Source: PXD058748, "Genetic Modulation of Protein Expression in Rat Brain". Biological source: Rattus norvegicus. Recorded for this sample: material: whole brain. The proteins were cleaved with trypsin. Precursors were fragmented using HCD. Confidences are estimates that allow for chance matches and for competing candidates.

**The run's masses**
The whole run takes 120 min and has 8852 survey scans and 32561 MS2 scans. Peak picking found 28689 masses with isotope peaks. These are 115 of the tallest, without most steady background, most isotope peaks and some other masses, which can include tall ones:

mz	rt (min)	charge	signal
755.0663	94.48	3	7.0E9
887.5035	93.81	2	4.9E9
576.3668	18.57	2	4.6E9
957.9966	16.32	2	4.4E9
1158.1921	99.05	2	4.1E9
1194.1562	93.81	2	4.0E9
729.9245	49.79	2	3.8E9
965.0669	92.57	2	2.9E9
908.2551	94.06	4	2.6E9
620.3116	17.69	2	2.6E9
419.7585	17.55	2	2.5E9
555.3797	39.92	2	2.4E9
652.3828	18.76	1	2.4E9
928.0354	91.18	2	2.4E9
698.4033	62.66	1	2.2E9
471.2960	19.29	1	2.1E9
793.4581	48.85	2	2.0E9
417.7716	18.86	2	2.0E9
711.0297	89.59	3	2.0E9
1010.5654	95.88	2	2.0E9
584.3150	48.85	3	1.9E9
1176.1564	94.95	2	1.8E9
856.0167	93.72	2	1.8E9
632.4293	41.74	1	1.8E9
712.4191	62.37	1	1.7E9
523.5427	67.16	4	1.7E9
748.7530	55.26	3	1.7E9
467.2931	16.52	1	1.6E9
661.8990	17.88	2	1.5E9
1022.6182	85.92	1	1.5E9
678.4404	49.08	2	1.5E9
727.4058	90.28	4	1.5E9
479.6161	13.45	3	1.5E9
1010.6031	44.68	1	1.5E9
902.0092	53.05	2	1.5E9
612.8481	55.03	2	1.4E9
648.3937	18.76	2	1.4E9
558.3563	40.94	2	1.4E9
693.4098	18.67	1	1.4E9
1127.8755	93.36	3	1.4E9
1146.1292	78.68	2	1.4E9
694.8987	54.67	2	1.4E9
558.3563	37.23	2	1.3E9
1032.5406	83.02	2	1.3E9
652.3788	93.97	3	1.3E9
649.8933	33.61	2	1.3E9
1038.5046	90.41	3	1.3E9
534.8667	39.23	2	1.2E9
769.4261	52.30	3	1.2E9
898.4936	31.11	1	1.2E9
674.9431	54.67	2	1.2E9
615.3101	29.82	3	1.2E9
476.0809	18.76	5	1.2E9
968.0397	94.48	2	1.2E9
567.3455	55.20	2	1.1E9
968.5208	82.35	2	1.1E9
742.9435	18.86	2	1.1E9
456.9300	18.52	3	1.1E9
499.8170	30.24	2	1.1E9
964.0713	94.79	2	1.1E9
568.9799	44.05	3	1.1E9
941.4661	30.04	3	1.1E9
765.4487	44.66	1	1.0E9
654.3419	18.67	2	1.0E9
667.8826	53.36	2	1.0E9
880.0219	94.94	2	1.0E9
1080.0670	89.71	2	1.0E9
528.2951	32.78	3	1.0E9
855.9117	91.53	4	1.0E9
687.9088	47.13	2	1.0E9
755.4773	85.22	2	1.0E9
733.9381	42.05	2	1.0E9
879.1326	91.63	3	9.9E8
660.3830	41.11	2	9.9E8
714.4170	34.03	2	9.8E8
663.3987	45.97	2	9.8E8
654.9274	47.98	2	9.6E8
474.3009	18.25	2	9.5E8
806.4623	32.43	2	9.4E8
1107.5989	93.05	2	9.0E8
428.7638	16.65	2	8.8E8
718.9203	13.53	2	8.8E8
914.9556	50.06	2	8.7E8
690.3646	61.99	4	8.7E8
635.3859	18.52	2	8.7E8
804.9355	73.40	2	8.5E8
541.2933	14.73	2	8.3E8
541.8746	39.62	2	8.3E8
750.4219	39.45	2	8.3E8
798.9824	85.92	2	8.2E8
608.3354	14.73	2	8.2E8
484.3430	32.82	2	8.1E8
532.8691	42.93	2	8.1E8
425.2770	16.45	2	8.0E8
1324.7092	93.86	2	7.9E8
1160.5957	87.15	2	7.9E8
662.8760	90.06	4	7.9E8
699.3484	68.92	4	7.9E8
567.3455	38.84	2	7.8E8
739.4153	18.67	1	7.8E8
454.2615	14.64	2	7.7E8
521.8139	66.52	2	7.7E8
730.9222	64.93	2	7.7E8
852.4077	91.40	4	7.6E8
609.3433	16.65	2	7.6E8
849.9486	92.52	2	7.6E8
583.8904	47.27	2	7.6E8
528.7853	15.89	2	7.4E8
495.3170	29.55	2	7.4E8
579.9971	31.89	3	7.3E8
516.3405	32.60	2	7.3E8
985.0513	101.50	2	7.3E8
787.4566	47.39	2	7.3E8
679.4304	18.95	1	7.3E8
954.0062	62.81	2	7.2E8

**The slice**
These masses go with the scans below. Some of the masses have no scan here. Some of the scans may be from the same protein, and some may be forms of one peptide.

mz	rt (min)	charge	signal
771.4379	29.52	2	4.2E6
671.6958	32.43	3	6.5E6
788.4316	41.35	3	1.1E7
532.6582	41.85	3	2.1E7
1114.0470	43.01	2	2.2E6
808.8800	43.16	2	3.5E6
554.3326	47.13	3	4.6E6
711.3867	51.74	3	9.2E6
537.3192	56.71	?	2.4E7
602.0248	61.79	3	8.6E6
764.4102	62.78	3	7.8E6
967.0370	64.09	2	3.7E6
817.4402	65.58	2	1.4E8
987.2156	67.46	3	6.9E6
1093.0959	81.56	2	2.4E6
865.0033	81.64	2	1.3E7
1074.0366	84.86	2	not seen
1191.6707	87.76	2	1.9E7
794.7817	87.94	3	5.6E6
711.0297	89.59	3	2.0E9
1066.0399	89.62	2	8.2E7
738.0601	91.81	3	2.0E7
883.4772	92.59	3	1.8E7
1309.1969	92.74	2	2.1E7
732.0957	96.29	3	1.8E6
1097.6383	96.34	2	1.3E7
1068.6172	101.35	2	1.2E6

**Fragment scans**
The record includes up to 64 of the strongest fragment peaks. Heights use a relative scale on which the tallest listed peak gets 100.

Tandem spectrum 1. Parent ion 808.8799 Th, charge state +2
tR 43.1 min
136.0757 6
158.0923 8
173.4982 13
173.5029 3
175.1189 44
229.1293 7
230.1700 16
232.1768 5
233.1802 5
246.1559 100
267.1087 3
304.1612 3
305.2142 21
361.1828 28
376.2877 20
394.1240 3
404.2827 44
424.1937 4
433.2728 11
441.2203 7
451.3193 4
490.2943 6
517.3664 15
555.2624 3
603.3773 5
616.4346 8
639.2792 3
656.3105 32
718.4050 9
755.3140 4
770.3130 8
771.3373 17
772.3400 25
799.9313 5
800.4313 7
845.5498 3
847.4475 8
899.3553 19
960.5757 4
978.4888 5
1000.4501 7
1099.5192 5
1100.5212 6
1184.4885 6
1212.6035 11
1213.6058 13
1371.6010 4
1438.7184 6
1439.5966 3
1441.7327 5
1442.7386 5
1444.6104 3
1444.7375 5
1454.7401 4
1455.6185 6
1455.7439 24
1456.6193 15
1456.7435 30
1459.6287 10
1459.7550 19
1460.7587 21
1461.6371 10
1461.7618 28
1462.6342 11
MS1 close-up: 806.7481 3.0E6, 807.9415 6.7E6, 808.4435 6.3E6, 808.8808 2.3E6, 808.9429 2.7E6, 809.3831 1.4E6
Fragment ions: {"175.1189": "y1+", "246.1559": "y2+", "361.1828": "y3+", "639.2792": "y5+", "770.3130": "y6+", "899.3553": "y7+", "1184.4885": "y10+", "433.2728": "b1+", "490.2943": "b2+", "603.3773": "b3+", "718.4050": "b4+", "847.4475": "b5+", "978.4888": "b6+", "1371.6010": "b9+", "158.0923": "y1-NH3+", "229.1293": "y2-NH3+", "394.1240": "int. YDD", "136.0757": "immonium Y", "305.2142": "intact tag"}
First choice: [+304.2071]-QGLDEMYDDAR (prob. 99%)
Looks chimeric with: [+304.2071]-VLVLDDTNHER, 2+, precursor 807.94. Ions: y2+ 304.1612, y3+ 441.2203, b2+ 517.3664, y4+ 555.2624, b3+ 616.4346, y5+ 656.3105, y6+ 771.3373

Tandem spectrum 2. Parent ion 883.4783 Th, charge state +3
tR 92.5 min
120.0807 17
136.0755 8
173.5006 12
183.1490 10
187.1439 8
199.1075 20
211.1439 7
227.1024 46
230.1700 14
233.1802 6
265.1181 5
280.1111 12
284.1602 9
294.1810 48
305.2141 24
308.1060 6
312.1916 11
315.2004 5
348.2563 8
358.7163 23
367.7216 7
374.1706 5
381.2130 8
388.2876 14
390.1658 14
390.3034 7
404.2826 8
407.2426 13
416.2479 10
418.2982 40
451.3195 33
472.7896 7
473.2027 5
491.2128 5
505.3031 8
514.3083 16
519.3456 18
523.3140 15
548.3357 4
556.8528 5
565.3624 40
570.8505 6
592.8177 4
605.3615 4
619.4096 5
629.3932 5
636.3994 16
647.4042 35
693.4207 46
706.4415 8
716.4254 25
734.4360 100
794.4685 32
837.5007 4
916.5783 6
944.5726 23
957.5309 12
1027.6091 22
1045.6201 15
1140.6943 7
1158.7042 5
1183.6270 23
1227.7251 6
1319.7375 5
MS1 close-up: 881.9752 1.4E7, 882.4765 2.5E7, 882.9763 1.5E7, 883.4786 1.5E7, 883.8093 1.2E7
Fragment ions: {"451.3195": "y1+", "565.3624": "y2+", "636.3994": "y3+", "693.4207": "y4+", "794.4685": "y5+", "957.5309": "y6+", "1183.6270": "y8+", "418.2982": "b1+", "519.3456": "b2+", "647.4042": "b3+", "734.4360": "b4+", "944.5726": "b6+", "1045.6201": "b7+", "1158.7042": "b8+", "548.3357": "y2-NH3+", "629.3932": "b3-H2O+", "716.4254": "b4-H2O+", "1027.6091": "b7-H2O+", "1140.6943": "b8-H2O+", "390.3034": "a1+", "619.4096": "a3+", "706.4415": "a4+", "916.5783": "a6+", "183.1490": "int. PL-CO", "199.1075": "int. PE-CO", "211.1439": "int. PL", "227.1024": "int. PE", "265.1181": "int. YT", "280.1111": "int. C[+57.0215]F-CO", "294.1810": "int. PLT-H2O", "308.1060": "int. C[+57.0215]F", "312.1916": "int. PLT", "374.1706": "int. FPE", "390.1658": "int. PEY", "491.2128": "int. PEYT", "120.0807": "immonium F", "136.0755": "immonium Y", "305.2141": "intact tag"}
First choice: [+304.2071]-ITQSPLTIC[+57.0215]FPEYTGANK[+304.2071] (prob. 99%)

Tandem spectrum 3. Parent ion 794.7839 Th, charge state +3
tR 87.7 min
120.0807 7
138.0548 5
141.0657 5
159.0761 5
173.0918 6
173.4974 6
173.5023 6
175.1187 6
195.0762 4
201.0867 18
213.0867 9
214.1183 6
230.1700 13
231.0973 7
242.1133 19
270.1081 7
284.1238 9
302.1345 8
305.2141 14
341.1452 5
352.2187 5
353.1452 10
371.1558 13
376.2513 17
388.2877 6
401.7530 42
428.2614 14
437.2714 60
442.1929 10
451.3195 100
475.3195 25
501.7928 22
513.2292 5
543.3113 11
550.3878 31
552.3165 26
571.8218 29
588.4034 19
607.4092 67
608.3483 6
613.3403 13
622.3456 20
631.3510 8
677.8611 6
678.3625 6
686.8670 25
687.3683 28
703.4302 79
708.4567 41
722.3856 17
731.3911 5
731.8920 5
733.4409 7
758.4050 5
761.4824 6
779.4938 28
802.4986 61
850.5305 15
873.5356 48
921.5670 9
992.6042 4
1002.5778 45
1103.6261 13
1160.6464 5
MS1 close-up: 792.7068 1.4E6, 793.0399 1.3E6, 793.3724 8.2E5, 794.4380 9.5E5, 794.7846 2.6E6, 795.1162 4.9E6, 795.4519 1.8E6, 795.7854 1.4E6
Fragment ions: {"451.3195": "y1+", "550.3878": "y2+", "607.4092": "y3+", "708.4567": "y4+", "779.4938": "y5+", "850.5305": "y6+", "921.5670": "y7+", "992.6042": "y8+", "376.2513": "b1+", "475.3195": "b2+", "588.4034": "b3+", "703.4302": "b4+", "802.4986": "b5+", "873.5356": "b6+", "1002.5778": "b7+", "1103.6261": "b8+", "1160.6464": "b9+", "761.4824": "y5-H2O+", "552.3165": "y9-H2O++", "631.3510": "y11-H2O++", "141.0657": "int. TG-H2O", "159.0761": "int. TG", "173.0918": "int. AT", "201.0867": "int. AE", "213.0867": "int. ET-H2O", "214.1183": "int. AAA", "231.0973": "int. ET", "284.1238": "int. AET-H2O", "302.1345": "int. AET", "305.2141": "intact tag"}
First choice: [+304.2071]-AVLDVAETGTEAAAATGVK[+304.2071] (prob. 99%)

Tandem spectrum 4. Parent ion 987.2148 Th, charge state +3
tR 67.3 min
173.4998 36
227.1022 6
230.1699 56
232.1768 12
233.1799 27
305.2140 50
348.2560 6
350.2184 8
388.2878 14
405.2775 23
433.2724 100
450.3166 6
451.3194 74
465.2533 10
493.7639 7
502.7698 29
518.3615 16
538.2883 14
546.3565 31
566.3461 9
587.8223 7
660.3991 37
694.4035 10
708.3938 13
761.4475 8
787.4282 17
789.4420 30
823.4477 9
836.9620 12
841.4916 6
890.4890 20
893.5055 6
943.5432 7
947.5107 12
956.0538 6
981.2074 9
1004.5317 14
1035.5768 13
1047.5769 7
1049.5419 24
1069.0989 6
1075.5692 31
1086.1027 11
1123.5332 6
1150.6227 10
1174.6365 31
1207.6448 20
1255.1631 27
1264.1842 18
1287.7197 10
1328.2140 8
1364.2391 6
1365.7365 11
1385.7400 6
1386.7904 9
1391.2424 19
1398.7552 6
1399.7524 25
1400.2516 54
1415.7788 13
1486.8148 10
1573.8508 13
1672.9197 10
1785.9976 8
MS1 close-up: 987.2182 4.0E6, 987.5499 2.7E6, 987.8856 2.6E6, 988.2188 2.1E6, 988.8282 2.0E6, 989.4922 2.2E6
Fragment ions: {"451.3194": "y1+", "566.3461": "y2+", "694.4035": "y3+", "823.4477": "y4+", "1049.5419": "y6+", "1415.7788": "y9+", "708.3938": "y9++", "1486.8148": "y10+", "1573.8508": "y11+", "787.4282": "y11++", "1672.9197": "y12+", "836.9620": "y12++", "1785.9976": "y13+", "893.5055": "y13++", "1035.5768": "y17++", "1086.1027": "y18++", "1150.6227": "y19++", "1207.6448": "y20++", "1264.1842": "y21++", "433.2724": "b1+", "546.3565": "b2+", "660.3991": "b3+", "789.4420": "b4+", "890.4890": "b5+", "947.5107": "b6+", "1004.5317": "b7+", "1075.5692": "b8+", "1174.6365": "b9+", "1287.7197": "b10+", "1386.7904": "b11+", "956.0538": "b16++", "1069.0989": "b18++", "1255.1631": "b21++", "1398.7552": "y9-NH3+", "405.2775": "a1+", "518.3615": "a2+", "761.4475": "a4+", "1047.5769": "a8+", "981.2074": "p-H2O+++", "227.1022": "int. PE", "305.2140": "intact tag"}
First choice: [+304.2071]-QLNETGGAVLVSAPIRPEEQDK[+304.2071] (prob. 99%)

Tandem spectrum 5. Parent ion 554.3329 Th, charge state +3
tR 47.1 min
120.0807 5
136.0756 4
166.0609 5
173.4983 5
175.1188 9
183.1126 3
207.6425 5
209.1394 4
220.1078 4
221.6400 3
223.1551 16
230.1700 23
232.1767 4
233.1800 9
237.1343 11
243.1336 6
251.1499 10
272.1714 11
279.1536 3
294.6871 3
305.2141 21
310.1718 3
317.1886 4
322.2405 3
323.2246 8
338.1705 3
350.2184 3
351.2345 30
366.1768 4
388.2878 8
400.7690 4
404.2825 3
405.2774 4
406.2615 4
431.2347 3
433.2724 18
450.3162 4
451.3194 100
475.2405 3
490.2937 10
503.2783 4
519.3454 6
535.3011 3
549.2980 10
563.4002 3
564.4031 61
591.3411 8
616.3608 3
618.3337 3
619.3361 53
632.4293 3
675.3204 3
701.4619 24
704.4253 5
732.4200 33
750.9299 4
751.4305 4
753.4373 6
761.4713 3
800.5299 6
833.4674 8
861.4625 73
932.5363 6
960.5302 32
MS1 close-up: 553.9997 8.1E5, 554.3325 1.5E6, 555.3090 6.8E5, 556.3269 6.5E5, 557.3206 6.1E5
Fragment ions: {"451.3194": "y1+", "564.4031": "y2+", "701.4619": "y3+", "351.2345": "y3++", "800.5299": "y4+", "400.7690": "y4++", "433.2724": "b1+", "490.2937": "b2+", "619.3361": "b3+", "732.4200": "b4+", "861.4625": "b5+", "960.5302": "b6+", "549.2980": "b7++", "405.2774": "a1+", "591.3411": "a3+", "704.4253": "a4+", "833.4674": "a5+", "932.5363": "a6+", "209.1394": "int. VH-CO", "223.1551": "int. HI-CO", "237.1343": "int. VH", "243.1336": "int. EL", "251.1499": "int. HI", "350.2184": "int. VHI", "366.1768": "int. EVH", "305.2141": "intact tag"}
First choice: [+304.2071]-QGELEVHIK[+304.2071] (prob. 99%)

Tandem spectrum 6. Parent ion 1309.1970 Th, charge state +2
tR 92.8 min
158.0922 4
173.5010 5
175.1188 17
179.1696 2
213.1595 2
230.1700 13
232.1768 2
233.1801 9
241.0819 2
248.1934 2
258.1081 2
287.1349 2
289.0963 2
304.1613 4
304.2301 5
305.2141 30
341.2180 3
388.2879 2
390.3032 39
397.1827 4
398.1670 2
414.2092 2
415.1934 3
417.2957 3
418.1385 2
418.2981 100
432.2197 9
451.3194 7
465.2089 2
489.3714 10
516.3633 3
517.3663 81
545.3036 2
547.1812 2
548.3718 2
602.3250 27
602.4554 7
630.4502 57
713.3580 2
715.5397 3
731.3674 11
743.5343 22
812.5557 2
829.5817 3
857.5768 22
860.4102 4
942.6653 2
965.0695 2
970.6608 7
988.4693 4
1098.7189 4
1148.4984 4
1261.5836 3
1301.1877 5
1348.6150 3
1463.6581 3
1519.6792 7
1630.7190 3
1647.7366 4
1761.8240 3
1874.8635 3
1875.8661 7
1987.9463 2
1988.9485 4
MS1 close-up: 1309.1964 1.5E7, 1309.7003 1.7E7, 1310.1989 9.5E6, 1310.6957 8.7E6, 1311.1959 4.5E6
Fragment ions: {"175.1188": "y1+", "304.1613": "y2+", "432.2197": "y3+", "545.3036": "y4+", "602.3250": "y5+", "731.3674": "y6+", "860.4102": "y7+", "988.4693": "y8+", "1148.4984": "y9+", "1261.5836": "y10+", "1348.6150": "y11+", "1519.6792": "y13+", "1647.7366": "y14+", "1874.8635": "y16+", "1987.9463": "y17+", "418.2981": "b1+", "517.3663": "b2+", "630.4502": "b3+", "743.5343": "b4+", "857.5768": "b5+", "970.6608": "b6+", "1098.7189": "b7+", "158.0922": "y1-NH3+", "287.1349": "y2-NH3+", "414.2092": "y3-H2O+", "415.1934": "y3-NH3+", "713.3580": "y6-H2O+", "1630.7190": "y14-NH3+", "390.3032": "a1+", "489.3714": "a2+", "602.4554": "a3+", "715.5397": "a4+", "829.5817": "a5+", "942.6653": "a6+", "213.1595": "int. VL", "258.1081": "int. QE", "289.0963": "int. C[+57.0215]Q", "341.2180": "int. LLN", "418.1385": "int. C[+57.0215]QE", "547.1812": "int. C[+57.0215]QEE", "305.2141": "intact tag"}
First choice: [+304.2071]-LVLLNLQGNSLC[+57.0215]QEEGIQER (prob. 99%)

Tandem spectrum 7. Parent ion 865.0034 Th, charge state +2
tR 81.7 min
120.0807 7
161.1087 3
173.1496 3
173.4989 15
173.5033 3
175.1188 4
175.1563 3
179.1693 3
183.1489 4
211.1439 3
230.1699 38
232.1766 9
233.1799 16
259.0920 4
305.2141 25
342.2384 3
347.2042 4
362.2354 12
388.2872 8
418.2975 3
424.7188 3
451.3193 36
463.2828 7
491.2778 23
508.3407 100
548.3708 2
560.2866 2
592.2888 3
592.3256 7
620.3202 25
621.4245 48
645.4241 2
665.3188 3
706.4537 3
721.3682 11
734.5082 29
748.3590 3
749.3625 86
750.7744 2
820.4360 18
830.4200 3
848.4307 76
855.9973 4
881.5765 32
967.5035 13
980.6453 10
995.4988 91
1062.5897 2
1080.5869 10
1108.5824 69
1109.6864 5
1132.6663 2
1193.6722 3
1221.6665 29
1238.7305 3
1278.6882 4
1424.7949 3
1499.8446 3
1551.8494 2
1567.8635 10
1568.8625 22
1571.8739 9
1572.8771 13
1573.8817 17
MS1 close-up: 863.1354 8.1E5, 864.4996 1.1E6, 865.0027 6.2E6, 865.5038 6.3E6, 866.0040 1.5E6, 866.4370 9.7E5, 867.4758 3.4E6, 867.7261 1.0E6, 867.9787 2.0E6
Fragment ions: {"451.3193": "y1+", "508.3407": "y2+", "621.4245": "y3+", "734.5082": "y4+", "881.5765": "y5+", "980.6453": "y6+", "1109.6864": "y7+", "1238.7305": "y8+", "362.2354": "b1+", "491.2778": "b2+", "620.3202": "b3+", "749.3625": "b4+", "848.4307": "b5+", "995.4988": "b6+", "1108.5824": "b7+", "1221.6665": "b8+", "1278.6882": "b9+", "830.4200": "b5-H2O+", "463.2828": "a2+", "592.3256": "a3+", "721.3682": "a4+", "820.4360": "a5+", "967.5035": "a6+", "1080.5869": "a7+", "1193.6722": "a8+", "855.9973": "p-H2O++", "259.0920": "int. EE", "120.0807": "immonium F", "305.2141": "intact tag"}
First choice: [+304.2071]-GEEEVFLIGK[+304.2071] (prob. 99%)

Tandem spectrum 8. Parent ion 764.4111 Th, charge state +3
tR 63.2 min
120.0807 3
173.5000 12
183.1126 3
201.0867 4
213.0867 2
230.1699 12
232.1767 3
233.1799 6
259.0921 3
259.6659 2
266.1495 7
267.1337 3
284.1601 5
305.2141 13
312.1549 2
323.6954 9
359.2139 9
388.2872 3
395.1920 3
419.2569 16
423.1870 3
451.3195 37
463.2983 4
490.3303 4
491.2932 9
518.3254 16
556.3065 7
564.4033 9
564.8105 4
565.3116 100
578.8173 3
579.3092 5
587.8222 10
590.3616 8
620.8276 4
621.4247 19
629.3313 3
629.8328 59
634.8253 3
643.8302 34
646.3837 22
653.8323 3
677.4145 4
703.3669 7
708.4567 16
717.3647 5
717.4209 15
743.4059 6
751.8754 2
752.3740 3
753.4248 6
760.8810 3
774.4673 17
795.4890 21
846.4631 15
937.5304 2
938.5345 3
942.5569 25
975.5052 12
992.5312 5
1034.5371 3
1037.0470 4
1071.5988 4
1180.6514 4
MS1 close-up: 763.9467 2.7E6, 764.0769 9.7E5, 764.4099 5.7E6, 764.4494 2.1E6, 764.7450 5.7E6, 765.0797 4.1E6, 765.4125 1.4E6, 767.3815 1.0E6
Fragment ions: {"451.3195": "y1+", "564.4033": "y2+", "621.4247": "y3+", "708.4567": "y4+", "419.2569": "b1+", "518.3254": "b2+", "490.3303": "a2+", "305.2141": "intact tag"}
First choice: [+304.2071]-NVAC[+57.0215]SYLDINESGLK[+304.2071] (prob. 80%)

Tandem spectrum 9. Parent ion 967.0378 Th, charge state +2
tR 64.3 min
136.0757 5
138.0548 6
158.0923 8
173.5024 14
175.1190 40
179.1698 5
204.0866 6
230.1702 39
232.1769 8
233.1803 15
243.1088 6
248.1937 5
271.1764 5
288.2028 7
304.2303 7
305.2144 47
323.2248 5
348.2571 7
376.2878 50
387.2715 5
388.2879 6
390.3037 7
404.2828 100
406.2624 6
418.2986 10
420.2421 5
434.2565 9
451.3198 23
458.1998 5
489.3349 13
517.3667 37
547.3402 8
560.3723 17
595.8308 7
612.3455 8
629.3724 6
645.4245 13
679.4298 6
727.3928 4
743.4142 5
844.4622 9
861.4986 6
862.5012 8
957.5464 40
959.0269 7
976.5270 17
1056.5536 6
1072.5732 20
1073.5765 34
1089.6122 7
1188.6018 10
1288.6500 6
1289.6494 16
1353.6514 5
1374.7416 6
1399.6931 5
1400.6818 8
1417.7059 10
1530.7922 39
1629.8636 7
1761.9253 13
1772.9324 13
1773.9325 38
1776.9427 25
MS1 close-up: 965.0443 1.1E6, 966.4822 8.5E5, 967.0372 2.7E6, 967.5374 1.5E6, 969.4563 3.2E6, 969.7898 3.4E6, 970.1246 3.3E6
Fragment ions: {"175.1190": "y1+", "288.2028": "y2+", "387.2715": "y3+", "629.3724": "y5+", "743.4142": "y6+", "844.4622": "y7+", "957.5464": "y8+", "1072.5732": "y9+", "1288.6500": "y11+", "404.2828": "b1+", "517.3667": "b2+", "645.4245": "b3+", "861.4986": "b5+", "976.5270": "b6+", "1089.6122": "b7+", "158.0923": "y1-NH3+", "271.1764": "y2-NH3+", "612.3455": "y5-NH3+", "376.2878": "a1+", "243.1088": "int. NQ", "458.1998": "int. TNNQ", "305.2144": "intact tag"}
First choice: [+304.2071]-VLQTDDITNNQVLR (prob. 99%)

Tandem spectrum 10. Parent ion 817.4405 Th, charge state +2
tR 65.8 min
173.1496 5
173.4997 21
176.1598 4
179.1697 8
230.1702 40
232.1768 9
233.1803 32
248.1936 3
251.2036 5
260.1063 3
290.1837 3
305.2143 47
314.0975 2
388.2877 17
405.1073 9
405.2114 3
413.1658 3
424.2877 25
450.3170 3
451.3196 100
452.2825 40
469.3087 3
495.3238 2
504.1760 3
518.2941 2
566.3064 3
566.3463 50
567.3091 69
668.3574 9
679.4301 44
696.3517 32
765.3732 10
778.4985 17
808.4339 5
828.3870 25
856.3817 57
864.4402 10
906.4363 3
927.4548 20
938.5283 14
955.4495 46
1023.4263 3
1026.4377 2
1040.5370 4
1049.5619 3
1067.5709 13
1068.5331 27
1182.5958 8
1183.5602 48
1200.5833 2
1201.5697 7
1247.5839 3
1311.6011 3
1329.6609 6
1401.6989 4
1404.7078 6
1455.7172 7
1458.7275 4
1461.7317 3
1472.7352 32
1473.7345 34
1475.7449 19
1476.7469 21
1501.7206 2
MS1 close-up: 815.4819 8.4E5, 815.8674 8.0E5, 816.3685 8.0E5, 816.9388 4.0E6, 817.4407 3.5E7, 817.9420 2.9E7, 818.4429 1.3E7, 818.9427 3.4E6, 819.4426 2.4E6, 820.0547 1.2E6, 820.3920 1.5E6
Fragment ions: {"451.3196": "y1+", "566.3463": "y2+", "679.4301": "y3+", "778.4985": "y4+", "938.5283": "y5+", "1067.5709": "y6+", "1182.5958": "y7+", "452.2825": "b1+", "567.3091": "b2+", "696.3517": "b3+", "856.3817": "b4+", "955.4495": "b5+", "1068.5331": "b6+", "1183.5602": "b7+", "1049.5619": "y6-H2O+", "424.2877": "a1+", "668.3574": "a3+", "828.3870": "a4+", "927.4548": "a5+", "1040.5370": "a6+", "808.4339": "p-H2O++", "260.1063": "int. C[+57.0215]V", "405.1073": "int. DEC[+57.0215]", "504.1760": "int. DEC[+57.0215]V", "305.2143": "intact tag"}
First choice: [+304.2071]-FDEC[+57.0215]VLDK[+304.2071] (prob. 99%)

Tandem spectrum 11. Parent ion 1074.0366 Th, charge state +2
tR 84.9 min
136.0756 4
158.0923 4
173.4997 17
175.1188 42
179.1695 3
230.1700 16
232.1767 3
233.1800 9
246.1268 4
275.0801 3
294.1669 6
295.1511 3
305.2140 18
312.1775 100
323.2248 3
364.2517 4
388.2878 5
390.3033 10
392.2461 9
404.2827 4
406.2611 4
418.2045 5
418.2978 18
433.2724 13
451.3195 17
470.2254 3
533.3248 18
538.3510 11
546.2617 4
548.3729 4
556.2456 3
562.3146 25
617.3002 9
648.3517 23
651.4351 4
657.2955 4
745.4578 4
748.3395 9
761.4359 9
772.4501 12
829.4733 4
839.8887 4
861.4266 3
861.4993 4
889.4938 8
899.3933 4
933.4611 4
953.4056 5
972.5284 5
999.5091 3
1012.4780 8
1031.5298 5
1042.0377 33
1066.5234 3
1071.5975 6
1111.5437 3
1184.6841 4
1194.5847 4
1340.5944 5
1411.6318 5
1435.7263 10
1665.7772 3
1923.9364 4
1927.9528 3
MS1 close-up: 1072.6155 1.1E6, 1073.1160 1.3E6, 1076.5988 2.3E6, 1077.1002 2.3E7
Fragment ions: {"175.1188": "y1+", "312.1775": "y2+", "556.2456": "y4+", "657.2955": "y5+", "899.3933": "y7+", "1012.4780": "y8+", "1111.5437": "y9+", "418.2978": "b1+", "533.3248": "b2+", "648.3517": "b3+", "761.4359": "b4+", "889.4938": "b5+", "158.0923": "y1-NH3+", "294.1669": "y2-H2O+", "295.1511": "y2-NH3+", "1194.5847": "y10-CH4SO+", "1435.7263": "y12-CH4SO+", "1665.7772": "y14-CH4SO+", "972.5284": "b6-CH4SO+", "1071.5975": "b7-CH4SO+", "1184.6841": "b8-CH4SO+", "390.3033": "a1+", "861.4993": "a5+", "1042.0377": "p-CH4SO++", "305.2140": "intact tag"}
First choice: [+304.2071]-IDDLQM[+15.9949]VLNQTEDHR (prob. 99%)

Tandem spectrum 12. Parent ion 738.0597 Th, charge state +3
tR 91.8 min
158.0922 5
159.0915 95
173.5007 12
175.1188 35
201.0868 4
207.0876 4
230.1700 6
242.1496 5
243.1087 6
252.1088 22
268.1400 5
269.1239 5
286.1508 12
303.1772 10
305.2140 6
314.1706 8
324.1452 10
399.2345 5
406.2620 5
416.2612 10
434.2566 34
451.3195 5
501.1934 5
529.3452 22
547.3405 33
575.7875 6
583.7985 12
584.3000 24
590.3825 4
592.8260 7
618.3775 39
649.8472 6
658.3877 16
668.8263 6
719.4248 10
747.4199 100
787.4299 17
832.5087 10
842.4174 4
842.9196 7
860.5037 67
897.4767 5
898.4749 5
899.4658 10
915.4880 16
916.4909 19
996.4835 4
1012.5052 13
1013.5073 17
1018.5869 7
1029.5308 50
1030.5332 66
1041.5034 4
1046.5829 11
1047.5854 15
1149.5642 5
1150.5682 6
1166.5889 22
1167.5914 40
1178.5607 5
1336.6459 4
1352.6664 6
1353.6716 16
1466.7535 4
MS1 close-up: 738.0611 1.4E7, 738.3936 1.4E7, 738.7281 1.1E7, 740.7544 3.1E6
Fragment ions: {"175.1188": "y1+", "303.1772": "y2+", "416.2612": "y3+", "529.3452": "y4+", "658.3877": "y5+", "787.4299": "y6+", "915.4880": "y7+", "1029.5308": "y8+", "1166.5889": "y9+", "583.7985": "y9++", "1352.6664": "y10+", "434.2566": "b1+", "547.3405": "b2+", "618.3775": "b3+", "747.4199": "b4+", "860.5037": "b5+", "1046.5829": "b6+", "842.4174": "b11++", "158.0922": "y1-NH3+", "286.1508": "y2-NH3+", "399.2345": "y3-NH3+", "897.4767": "y7-H2O+", "1012.5052": "y8-NH3+", "1149.5642": "y9-NH3+", "406.2620": "a1+", "590.3825": "a3+", "719.4248": "a4+", "832.5087": "a5+", "1018.5869": "a6+", "201.0868": "int. AE", "242.1496": "int. LQ", "243.1087": "int. NQ", "252.1088": "int. HN", "314.1706": "int. LAE", "324.1452": "int. WH", "501.1934": "int. NQEE", "159.0915": "immonium W", "305.2140": "intact tag", "842.9196": "b11++ iso1", "898.4749": "y7-H2O+ iso1", "1150.5682": "y9-NH3+ iso1"}
First choice: [+304.2071]-ELAELWHNQEELLQR (prob. 99%)

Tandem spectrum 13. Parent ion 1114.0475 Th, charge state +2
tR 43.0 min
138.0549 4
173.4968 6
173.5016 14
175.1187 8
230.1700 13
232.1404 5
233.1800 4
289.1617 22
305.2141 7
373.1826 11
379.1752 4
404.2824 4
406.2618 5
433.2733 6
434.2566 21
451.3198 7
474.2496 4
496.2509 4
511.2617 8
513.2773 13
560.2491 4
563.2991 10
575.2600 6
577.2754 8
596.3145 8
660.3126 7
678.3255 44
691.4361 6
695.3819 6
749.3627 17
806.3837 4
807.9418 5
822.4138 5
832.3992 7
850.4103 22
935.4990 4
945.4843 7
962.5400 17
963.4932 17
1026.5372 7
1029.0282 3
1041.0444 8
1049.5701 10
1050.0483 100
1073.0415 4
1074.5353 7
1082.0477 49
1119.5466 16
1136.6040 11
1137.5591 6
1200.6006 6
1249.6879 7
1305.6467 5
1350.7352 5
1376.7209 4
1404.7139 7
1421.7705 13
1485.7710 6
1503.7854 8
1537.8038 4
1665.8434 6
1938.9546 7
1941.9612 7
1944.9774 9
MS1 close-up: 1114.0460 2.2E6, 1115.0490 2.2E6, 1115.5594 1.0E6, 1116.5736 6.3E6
Fragment ions: {"175.1187": "y1+", "232.1404": "y2+", "379.1752": "y3+", "577.2754": "y5+", "434.2566": "b1+", "563.2991": "b2+", "678.3255": "b3+", "749.3627": "b4+", "850.4103": "b5+", "963.4932": "b6+", "1137.5591": "b8+", "1305.6467": "b10+", "1404.7139": "b11+", "1503.7854": "b12+", "513.2773": "y5-CH4SO+", "560.2491": "y5-NH3+", "1026.5372": "y10-CH4SO+", "1200.6006": "y12-CH4SO+", "660.3126": "b3-H2O+", "832.3992": "b5-H2O+", "945.4843": "b6-H2O+", "1119.5466": "b8-H2O+", "1485.7710": "b12-H2O+", "406.2618": "a1+", "822.4138": "a5+", "935.4990": "a6+", "1376.7209": "a11+", "1082.0477": "p-CH4SO++", "305.2141": "intact tag"}
First choice: [+304.2071]-EEDATLSSPAVVM[+15.9949]PTM[+15.9949]GR (prob. 99%)

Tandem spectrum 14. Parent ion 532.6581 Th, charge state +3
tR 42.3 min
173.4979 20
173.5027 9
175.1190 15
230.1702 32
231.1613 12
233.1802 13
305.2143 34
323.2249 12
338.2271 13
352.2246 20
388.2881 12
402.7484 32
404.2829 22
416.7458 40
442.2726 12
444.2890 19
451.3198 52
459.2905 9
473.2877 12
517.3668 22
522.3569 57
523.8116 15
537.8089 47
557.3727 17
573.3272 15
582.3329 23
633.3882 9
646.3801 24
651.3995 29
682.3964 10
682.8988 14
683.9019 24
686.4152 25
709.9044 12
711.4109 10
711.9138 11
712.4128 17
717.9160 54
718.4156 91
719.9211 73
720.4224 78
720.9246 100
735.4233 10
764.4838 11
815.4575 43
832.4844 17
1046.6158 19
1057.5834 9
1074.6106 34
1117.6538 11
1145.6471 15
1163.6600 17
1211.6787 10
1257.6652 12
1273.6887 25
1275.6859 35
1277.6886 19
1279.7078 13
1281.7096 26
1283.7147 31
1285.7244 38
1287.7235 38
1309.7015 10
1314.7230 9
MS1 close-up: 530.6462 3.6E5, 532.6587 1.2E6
Fragment ions: {"451.3198": "y1+", "522.3569": "y2+", "651.3995": "y3+", "764.4838": "y4+", "231.1613": "b1++", "352.2246": "b3++", "832.4844": "b4+", "416.7458": "b4++", "473.2877": "b5++", "1074.6106": "b6+", "537.8089": "b6++", "1145.6471": "b7+", "573.3272": "b7++", "633.3882": "y3-H2O+", "557.3727": "b2-NH3+", "686.4152": "b3-NH3+", "815.4575": "b4-NH3+", "1057.5834": "b6-NH3+", "1046.6158": "a6+", "1117.6538": "a7+", "305.2143": "intact tag"}
First choice: [+304.2071]-RLEELEAK[+304.2071] (prob. 99%)

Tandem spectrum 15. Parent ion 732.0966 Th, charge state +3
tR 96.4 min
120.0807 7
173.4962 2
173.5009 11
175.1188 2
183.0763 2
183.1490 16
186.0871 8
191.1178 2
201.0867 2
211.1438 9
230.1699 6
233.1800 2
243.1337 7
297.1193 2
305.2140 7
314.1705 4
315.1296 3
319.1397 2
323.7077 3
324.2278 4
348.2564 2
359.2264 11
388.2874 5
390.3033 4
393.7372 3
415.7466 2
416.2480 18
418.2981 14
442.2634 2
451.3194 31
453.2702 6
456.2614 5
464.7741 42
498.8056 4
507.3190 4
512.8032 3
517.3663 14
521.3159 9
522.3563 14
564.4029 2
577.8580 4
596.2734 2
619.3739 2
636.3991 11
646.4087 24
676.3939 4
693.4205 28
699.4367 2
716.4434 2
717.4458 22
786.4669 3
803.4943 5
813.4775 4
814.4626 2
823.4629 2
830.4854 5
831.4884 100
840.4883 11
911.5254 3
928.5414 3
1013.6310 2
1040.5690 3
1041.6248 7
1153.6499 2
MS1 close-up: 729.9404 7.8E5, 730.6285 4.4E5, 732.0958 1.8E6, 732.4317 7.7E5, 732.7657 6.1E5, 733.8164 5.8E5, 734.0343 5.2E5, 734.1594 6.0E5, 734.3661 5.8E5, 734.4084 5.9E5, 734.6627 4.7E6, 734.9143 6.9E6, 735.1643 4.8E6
Fragment ions: {"451.3194": "y1+", "522.3563": "y2+", "636.3991": "y3+", "693.4205": "y4+", "840.4883": "y5+", "911.5254": "y6+", "1040.5690": "y7+", "1153.6499": "y8+", "418.2981": "b1+", "517.3663": "b2+", "646.4087": "b3+", "717.4458": "b4+", "831.4884": "b5+", "928.5414": "b6+", "1041.6248": "b7+", "619.3739": "y3-NH3+", "676.3939": "y4-NH3+", "823.4629": "y5-NH3+", "699.4367": "b4-H2O+", "813.4775": "b5-H2O+", "814.4626": "b5-NH3+", "390.3033": "a1+", "803.4943": "a5+", "1013.6310": "a7+", "183.0763": "int. EA-H2O", "183.1490": "int. PL-CO", "186.0871": "int. AN", "201.0867": "int. EA", "211.1438": "int. PL", "243.1337": "int. LE", "297.1193": "int. EAN-H2O", "314.1705": "int. LEA", "315.1296": "int. EAN", "319.1397": "int. FGN", "324.2278": "int. PLL", "453.2702": "int. PLLE", "120.0807": "immonium F", "305.2140": "intact tag"}
First choice: [+304.2071]-IVEANPLLEAFGNAK[+304.2071] (prob. 99%)

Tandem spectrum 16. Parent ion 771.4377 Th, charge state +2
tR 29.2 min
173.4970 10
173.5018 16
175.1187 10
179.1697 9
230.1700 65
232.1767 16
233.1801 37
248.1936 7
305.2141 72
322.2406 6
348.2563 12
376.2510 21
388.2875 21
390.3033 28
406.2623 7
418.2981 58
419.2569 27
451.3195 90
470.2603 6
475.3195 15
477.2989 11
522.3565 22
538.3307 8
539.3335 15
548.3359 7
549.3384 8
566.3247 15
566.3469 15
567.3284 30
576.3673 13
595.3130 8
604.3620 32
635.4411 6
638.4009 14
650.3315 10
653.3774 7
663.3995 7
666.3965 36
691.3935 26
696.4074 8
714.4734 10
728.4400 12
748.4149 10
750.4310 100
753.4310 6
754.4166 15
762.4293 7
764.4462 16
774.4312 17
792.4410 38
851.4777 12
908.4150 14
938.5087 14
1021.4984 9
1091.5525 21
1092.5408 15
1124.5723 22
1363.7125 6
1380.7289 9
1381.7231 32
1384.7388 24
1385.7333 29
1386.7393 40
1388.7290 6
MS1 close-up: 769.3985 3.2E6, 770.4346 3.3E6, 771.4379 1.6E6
Fragment ions: {"451.3195": "y1+", "566.3469": "y2+", "653.3774": "y3+", "750.4310": "y4+", "851.4777": "y5+", "938.5087": "y6+", "1124.5723": "y8+", "418.2981": "b1+", "475.3195": "b2+", "604.3620": "b3+", "691.3935": "b4+", "792.4410": "b5+", "1091.5525": "b8+", "548.3359": "y2-H2O+", "774.4312": "b5-H2O+", "390.3033": "a1+", "576.3673": "a3+", "663.3995": "a4+", "764.4462": "a5+", "762.4293": "p-H2O++", "305.2141": "intact tag"}
First choice: [+304.2071]-LGESTPSDK[+304.2071] (prob. 99%)

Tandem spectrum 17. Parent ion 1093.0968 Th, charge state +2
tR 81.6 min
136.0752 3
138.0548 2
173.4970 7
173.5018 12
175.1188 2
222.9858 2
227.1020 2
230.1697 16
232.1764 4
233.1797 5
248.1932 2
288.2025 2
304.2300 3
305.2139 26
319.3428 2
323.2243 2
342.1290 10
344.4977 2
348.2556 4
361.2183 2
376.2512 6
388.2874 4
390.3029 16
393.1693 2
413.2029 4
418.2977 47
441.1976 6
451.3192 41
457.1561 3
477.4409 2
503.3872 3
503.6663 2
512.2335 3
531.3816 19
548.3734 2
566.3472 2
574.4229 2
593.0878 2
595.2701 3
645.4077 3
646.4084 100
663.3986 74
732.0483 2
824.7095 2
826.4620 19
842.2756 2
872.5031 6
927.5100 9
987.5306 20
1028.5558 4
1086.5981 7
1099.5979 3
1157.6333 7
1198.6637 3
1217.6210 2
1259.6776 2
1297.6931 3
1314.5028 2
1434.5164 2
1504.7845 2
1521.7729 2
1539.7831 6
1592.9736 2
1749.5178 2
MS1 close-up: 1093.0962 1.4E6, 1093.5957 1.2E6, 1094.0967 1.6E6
Fragment ions: {"451.3192": "y1+", "566.3472": "y2+", "663.3986": "y3+", "826.4620": "y4+", "927.5100": "y5+", "1028.5558": "y6+", "1099.5979": "y7+", "1198.6637": "y8+", "1539.7831": "y11+", "418.2977": "b1+", "531.3816": "b2+", "646.4084": "b3+", "872.5031": "b5+", "987.5306": "b6+", "1086.5981": "b7+", "1157.6333": "b8+", "1521.7729": "y11-H2O+", "1504.7845": "b11-H2O+", "390.3029": "a1+", "503.3872": "a2+", "227.1020": "int. PE", "342.1290": "int. DPE", "441.1976": "int. PEDV", "457.1561": "int. DPED", "512.2335": "int. PEDVA", "136.0752": "immonium Y", "305.2139": "intact tag"}
First choice: [+304.2071]-LLDPEDVATTYPDK[+304.2071] (prob. 99%)

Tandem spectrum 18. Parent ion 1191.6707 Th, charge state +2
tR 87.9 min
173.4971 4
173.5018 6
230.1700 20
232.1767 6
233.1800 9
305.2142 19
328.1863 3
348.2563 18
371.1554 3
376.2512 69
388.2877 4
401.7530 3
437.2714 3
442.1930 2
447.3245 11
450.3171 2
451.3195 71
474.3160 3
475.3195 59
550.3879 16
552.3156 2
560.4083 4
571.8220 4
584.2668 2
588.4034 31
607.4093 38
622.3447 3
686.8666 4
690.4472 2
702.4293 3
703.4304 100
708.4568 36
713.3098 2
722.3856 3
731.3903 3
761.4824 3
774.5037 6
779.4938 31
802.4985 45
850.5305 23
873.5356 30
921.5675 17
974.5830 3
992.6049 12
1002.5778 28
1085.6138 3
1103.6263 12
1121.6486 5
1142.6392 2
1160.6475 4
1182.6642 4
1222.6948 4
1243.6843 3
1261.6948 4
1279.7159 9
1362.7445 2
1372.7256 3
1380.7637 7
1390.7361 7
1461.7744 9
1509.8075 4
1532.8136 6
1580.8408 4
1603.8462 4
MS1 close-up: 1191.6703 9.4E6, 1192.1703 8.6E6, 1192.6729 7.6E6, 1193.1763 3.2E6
Same neutral mass as scan 3, in a different charge state and at about the same time. Recurring here: that scan's y1+, y2+, y3+, y4+, y5+, y6+, y7+ and y8+.
Fragment ions: {"451.3195": "y1+", "550.3879": "y2+", "607.4093": "y3+", "708.4568": "y4+", "779.4938": "y5+", "850.5305": "y6+", "921.5675": "y7+", "992.6049": "y8+", "1121.6486": "y9+", "1222.6948": "y10+", "1279.7159": "y11+", "1380.7637": "y12+", "1509.8075": "y13+", "1580.8408": "y14+", "376.2512": "b1+", "475.3195": "b2+", "588.4034": "b3+", "703.4304": "b4+", "802.4985": "b5+", "873.5356": "b6+", "1002.5778": "b7+", "1103.6263": "b8+", "1160.6475": "b9+", "1261.6948": "b10+", "1390.7361": "b11+", "1461.7744": "b12+", "1532.8136": "b13+", "1603.8462": "b14+", "690.4472": "y4-H2O+", "761.4824": "y5-H2O+", "1362.7445": "y12-H2O+", "1085.6138": "b8-H2O+", "1142.6392": "b9-H2O+", "1243.6843": "b10-H2O+", "1372.7256": "b11-H2O+", "348.2563": "a1+", "447.3245": "a2+", "560.4083": "a3+", "774.5037": "a5+", "974.5830": "a7+", "1182.6642": "p-H2O++", "328.1863": "int. VLD", "305.2142": "intact tag"}
First choice: [+304.2071]-AVLDVAETGTEAAAATGVK[+304.2071] (prob. 99%)

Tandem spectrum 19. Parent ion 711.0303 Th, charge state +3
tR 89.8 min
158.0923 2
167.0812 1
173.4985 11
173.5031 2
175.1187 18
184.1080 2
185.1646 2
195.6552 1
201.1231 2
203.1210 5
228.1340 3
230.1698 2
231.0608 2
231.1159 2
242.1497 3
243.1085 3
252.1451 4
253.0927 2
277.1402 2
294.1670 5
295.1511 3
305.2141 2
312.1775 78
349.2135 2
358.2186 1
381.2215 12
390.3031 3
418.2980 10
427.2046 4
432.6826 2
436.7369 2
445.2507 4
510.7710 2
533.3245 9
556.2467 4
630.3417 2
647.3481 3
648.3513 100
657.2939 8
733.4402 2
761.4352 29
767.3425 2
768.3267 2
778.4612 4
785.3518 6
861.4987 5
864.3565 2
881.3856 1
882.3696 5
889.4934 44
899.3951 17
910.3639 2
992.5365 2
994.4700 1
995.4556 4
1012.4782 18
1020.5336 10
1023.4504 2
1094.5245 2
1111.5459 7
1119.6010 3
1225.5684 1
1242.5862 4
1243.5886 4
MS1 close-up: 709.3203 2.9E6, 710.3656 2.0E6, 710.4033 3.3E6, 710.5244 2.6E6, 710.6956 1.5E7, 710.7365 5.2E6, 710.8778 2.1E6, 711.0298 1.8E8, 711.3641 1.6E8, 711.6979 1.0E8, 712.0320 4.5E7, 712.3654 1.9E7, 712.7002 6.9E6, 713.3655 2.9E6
Compared with scan 11, the neutral mass is about 15.99 Da lighter. Recurring here: scan 11's b5+, y1+, y2+, y4+, y5+, y7+, y8+ and y9+.
Fragment ions: {"175.1187": "y1+", "312.1775": "y2+", "427.2046": "y3+", "556.2467": "y4+", "657.2939": "y5+", "785.3518": "y6+", "899.3951": "y7+", "1012.4782": "y8+", "1111.5459": "y9+", "1242.5862": "y10+", "418.2980": "b1+", "533.3245": "b2+", "648.3513": "b3+", "761.4352": "b4+", "889.4934": "b5+", "1020.5336": "b6+", "1119.6010": "b7+", "158.0923": "y1-NH3+", "294.1670": "y2-H2O+", "295.1511": "y2-NH3+", "767.3425": "y6-H2O+", "768.3267": "y6-NH3+", "881.3856": "y7-H2O+", "882.3696": "y7-NH3+", "994.4700": "y8-H2O+", "995.4556": "y8-NH3+", "1094.5245": "y9-NH3+", "1225.5684": "y10-NH3+", "630.3417": "b3-H2O+", "390.3031": "a1+", "733.4402": "a4+", "861.4987": "a5+", "992.5365": "a6+", "203.1210": "int. MV-CO", "228.1340": "int. LN", "231.0608": "int. DD", "231.1159": "int. MV", "242.1497": "int. LQ", "243.1085": "int. NQ", "253.0927": "int. DH", "305.2141": "intact tag", "1243.5886": "y10+ iso1"}
First choice: [+304.2071]-IDDLQMVLNQTEDHR (prob. 99%)

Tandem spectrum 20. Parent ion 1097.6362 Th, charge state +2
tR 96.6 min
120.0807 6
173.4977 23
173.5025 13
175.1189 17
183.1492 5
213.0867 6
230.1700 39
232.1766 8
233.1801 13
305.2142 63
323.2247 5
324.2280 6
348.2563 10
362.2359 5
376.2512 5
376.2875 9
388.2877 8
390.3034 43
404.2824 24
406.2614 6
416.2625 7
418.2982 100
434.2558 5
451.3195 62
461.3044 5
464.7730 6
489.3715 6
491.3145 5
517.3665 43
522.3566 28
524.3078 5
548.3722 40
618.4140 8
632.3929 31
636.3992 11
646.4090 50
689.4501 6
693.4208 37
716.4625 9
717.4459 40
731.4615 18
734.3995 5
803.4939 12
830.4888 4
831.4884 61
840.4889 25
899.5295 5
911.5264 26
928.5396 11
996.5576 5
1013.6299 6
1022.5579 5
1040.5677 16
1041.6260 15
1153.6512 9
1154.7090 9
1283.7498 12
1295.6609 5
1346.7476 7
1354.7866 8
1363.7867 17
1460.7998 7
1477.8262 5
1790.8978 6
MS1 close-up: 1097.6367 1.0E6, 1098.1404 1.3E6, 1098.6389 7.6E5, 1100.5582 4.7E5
The same neutral mass as scan 15, in a different charge state and at about the same time. Shared peaks include that scan's y1+, y2+, y3+, y4+, y5+, y6+, y7+ and y8+.
Fragment ions: {"451.3195": "y1+", "522.3566": "y2+", "636.3992": "y3+", "693.4208": "y4+", "840.4889": "y5+", "911.5264": "y6+", "1040.5677": "y7+", "1153.6512": "y8+", "1363.7867": "y10+", "1477.8262": "y11+", "418.2982": "b1+", "517.3665": "b2+", "646.4090": "b3+", "717.4459": "b4+", "831.4884": "b5+", "928.5396": "b6+", "1041.6260": "b7+", "1154.7090": "b8+", "1283.7498": "b9+", "1354.7866": "b10+", "1022.5579": "y7-H2O+", "1460.7998": "y11-NH3+", "390.3034": "a1+", "489.3715": "a2+", "618.4140": "a3+", "689.4501": "a4+", "803.4939": "a5+", "1013.6299": "a7+", "324.2280": "int. PLL", "524.3078": "int. PLLEA", "120.0807": "immonium F", "305.2142": "intact tag"}
First choice: [+304.2071]-IVEANPLLEAFGNAK[+304.2071] (prob. 99%)

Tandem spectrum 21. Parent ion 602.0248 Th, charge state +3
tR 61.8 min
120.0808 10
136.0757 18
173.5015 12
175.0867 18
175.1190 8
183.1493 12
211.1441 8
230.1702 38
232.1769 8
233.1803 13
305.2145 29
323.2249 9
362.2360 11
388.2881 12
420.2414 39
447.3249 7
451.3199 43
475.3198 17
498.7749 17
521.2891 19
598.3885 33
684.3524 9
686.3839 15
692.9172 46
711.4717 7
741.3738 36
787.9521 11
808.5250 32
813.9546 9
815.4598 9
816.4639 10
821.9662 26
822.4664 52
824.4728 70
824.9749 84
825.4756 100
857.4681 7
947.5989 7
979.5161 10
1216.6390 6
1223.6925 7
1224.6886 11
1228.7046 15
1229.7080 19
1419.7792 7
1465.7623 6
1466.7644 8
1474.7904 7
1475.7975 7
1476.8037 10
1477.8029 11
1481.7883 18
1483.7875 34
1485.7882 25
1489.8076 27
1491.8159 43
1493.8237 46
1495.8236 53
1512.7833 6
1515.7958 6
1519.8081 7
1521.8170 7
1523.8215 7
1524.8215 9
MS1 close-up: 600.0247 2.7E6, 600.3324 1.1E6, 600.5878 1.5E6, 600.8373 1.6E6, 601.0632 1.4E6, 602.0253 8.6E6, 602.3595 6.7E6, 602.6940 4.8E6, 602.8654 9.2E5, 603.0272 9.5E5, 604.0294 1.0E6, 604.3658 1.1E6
Fragment ions: {"451.3199": "y1+", "598.3885": "y2+", "711.4717": "y3+", "808.5250": "y4+", "692.9172": "y9++", "420.2414": "b1+", "521.2891": "b2+", "684.3524": "b3+", "741.3738": "b4+", "498.7749": "b6++", "947.5989": "y5-NH3+", "979.5161": "b6-NH3+", "120.0808": "immonium F", "136.0757": "immonium Y", "305.2145": "intact tag"}
First choice: [+304.2071]-DTYGVRPLFK[+304.2071] (prob. 99%)

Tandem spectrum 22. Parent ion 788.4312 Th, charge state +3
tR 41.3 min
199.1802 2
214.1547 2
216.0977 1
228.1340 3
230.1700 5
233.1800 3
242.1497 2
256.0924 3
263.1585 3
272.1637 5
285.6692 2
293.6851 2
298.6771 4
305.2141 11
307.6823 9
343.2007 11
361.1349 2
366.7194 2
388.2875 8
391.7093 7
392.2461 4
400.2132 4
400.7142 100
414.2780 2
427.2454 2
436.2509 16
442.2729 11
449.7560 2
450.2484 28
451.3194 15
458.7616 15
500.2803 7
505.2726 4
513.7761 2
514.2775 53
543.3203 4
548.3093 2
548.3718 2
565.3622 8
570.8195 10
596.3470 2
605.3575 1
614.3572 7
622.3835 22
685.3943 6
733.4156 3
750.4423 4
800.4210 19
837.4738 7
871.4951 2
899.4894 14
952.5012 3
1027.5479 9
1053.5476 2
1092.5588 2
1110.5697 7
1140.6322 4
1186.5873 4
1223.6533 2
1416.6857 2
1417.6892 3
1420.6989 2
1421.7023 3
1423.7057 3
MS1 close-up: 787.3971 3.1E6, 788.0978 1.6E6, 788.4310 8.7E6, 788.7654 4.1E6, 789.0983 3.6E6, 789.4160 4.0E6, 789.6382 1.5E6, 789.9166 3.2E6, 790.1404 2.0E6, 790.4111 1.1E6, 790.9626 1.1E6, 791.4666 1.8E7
Fragment ions: {"451.3194": "y1+", "565.3622": "y2+", "622.3835": "y3+", "750.4423": "y4+", "837.4738": "y5+", "952.5012": "y6+", "1053.5476": "y7+", "1110.5697": "y8+", "1223.6533": "y9+", "442.2729": "b1+", "543.3203": "b2+", "272.1637": "b2++", "614.3572": "b3+", "307.6823": "b3++", "685.3943": "b4+", "343.2007": "b4++", "800.4210": "b5+", "400.7142": "b5++", "899.4894": "b6+", "450.2484": "b6++", "1027.5479": "b7+", "514.2775": "b7++", "1140.6322": "b8+", "570.8195": "b8++", "605.3575": "y3-NH3+", "733.4156": "y4-NH3+", "1092.5588": "y8-H2O+", "263.1585": "b2-H2O++", "596.3470": "b3-H2O+", "298.6771": "b3-H2O++", "391.7093": "b5-H2O++", "505.2726": "b7-H2O++", "414.2780": "a1+", "871.4951": "a6+", "214.1547": "int. QL-CO", "216.0977": "int. SQ", "228.1340": "int. VQ", "242.1497": "int. QL", "361.1349": "int. GTDS", "305.2141": "intact tag"}
First choice: [+304.2071]-HTAADVQLIGTDSQGNK[+304.2071] (prob. 99%)

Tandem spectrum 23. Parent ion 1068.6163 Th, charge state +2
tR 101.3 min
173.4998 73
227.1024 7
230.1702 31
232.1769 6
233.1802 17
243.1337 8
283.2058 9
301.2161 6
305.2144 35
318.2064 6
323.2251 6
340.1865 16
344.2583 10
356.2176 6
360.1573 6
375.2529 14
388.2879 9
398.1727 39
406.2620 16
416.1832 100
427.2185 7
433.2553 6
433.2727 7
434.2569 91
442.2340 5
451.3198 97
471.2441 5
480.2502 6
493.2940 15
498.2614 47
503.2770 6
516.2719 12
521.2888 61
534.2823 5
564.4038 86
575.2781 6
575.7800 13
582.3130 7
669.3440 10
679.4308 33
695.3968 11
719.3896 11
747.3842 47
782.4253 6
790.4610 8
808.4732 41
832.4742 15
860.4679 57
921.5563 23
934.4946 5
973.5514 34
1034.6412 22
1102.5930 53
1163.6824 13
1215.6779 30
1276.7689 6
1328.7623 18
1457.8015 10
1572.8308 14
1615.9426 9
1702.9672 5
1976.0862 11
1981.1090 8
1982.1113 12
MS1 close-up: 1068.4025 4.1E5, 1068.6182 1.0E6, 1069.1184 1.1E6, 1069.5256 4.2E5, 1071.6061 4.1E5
Fragment ions: {"451.3198": "y1+", "564.4038": "y2+", "679.4308": "y3+", "808.4732": "y4+", "921.5563": "y5+", "1034.6412": "y6+", "1163.6824": "y7+", "1276.7689": "y8+", "1615.9426": "y11+", "1702.9672": "y12+", "434.2569": "b1+", "521.2888": "b2+", "747.3842": "b4+", "860.4679": "b5+", "973.5514": "b6+", "1102.5930": "b7+", "1215.6779": "b8+", "1328.7623": "b9+", "1457.8015": "b10+", "1572.8308": "b11+", "790.4610": "y4-H2O+", "503.2770": "b2-H2O+", "406.2620": "a1+", "493.2940": "a2+", "719.3896": "a4+", "832.4742": "a5+", "227.1024": "int. PE", "243.1337": "int. EL", "340.1865": "int. PEL", "356.2176": "int. ELL", "427.2185": "int. SPEL", "471.2441": "int. LIED", "582.3130": "int. PELLE", "695.3968": "int. PELLEL", "305.2144": "intact tag"}
First choice: [+304.2071]-ESPELLELIEDLK[+304.2071] (prob. 99%)

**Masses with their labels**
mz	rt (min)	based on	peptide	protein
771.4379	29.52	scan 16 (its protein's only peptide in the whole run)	[+304.2071]-LGESTPSDK[+304.2071]	Bmp2k (rests on one peptide)
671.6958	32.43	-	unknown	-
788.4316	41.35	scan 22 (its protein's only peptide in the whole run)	[+304.2071]-HTAADVQLIGTDSQGNK[+304.2071]	Abl2 (rests on one peptide)
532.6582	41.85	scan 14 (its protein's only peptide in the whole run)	[+304.2071]-RLEELEAK[+304.2071]	Eif5b (rests on one peptide)
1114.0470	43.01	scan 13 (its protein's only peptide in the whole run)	[+304.2071]-EEDATLSSPAVVM[+15.9949]PTM[+15.9949]GR	Aldh6a1 (rests on one peptide)
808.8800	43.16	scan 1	[+304.2071]-QGLDEMYDDAR	Rufy2
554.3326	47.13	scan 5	[+304.2071]-QGELEVHIK[+304.2071]	Dmd
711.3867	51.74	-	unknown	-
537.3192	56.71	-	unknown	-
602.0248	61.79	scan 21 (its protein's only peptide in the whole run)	[+304.2071]-DTYGVRPLFK[+304.2071]	Asns (rests on one peptide)
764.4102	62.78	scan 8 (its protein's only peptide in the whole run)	[+304.2071]-NVAC[+57.0215]SYLDINESGLK[+304.2071] (uncertain)	Spata32, if the peptide is right (rests on one peptide)
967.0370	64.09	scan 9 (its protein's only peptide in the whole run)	[+304.2071]-VLQTDDITNNQVLR	Bend6 (rests on one peptide)
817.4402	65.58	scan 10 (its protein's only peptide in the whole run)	[+304.2071]-FDEC[+57.0215]VLDK[+304.2071]	Ndufa8 (rests on one peptide)
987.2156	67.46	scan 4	[+304.2071]-QLNETGGAVLVSAPIRPEEQDK[+304.2071]	Dmd
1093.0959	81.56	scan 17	[+304.2071]-LLDPEDVATTYPDK[+304.2071]	Dmd
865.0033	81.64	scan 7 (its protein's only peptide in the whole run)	[+304.2071]-GEEEVFLIGK[+304.2071]	Nfat5 (rests on one peptide)
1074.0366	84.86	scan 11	[+304.2071]-IDDLQM[+15.9949]VLNQTEDHR	Atp6v0a1
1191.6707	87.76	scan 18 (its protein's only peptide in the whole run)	[+304.2071]-AVLDVAETGTEAAAATGVK[+304.2071]	Serpina3n (rests on one peptide)
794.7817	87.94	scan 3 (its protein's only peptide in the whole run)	[+304.2071]-AVLDVAETGTEAAAATGVK[+304.2071]	Serpina3n (rests on one peptide)
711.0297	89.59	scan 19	[+304.2071]-IDDLQMVLNQTEDHR	Atp6v0a1
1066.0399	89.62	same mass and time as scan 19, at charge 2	[+304.2071]-IDDLQMVLNQTEDHR	Atp6v0a1
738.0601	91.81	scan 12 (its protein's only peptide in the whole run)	[+304.2071]-ELAELWHNQEELLQR	Edc4 (rests on one peptide)
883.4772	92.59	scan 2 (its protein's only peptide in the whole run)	[+304.2071]-ITQSPLTIC[+57.0215]FPEYTGANK[+304.2071]	Gnai2 (rests on one peptide)
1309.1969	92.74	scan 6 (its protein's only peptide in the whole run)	[+304.2071]-LVLLNLQGNSLC[+57.0215]QEEGIQER	Rabggta (rests on one peptide)
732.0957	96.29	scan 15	[+304.2071]-IVEANPLLEAFGNAK[+304.2071]	Myo6
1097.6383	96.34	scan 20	[+304.2071]-IVEANPLLEAFGNAK[+304.2071]	Myo6
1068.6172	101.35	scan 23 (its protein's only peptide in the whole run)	[+304.2071]-ESPELLELIEDLK[+304.2071]	Utp3 (rests on one peptide)

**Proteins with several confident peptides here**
- Scans 4, 5 and 17: 3 peptides of Dystrophin (Dmd, P11530). These scans cover residues 212-225, 2268-2289 and 2312-2320 of its 3677 residues.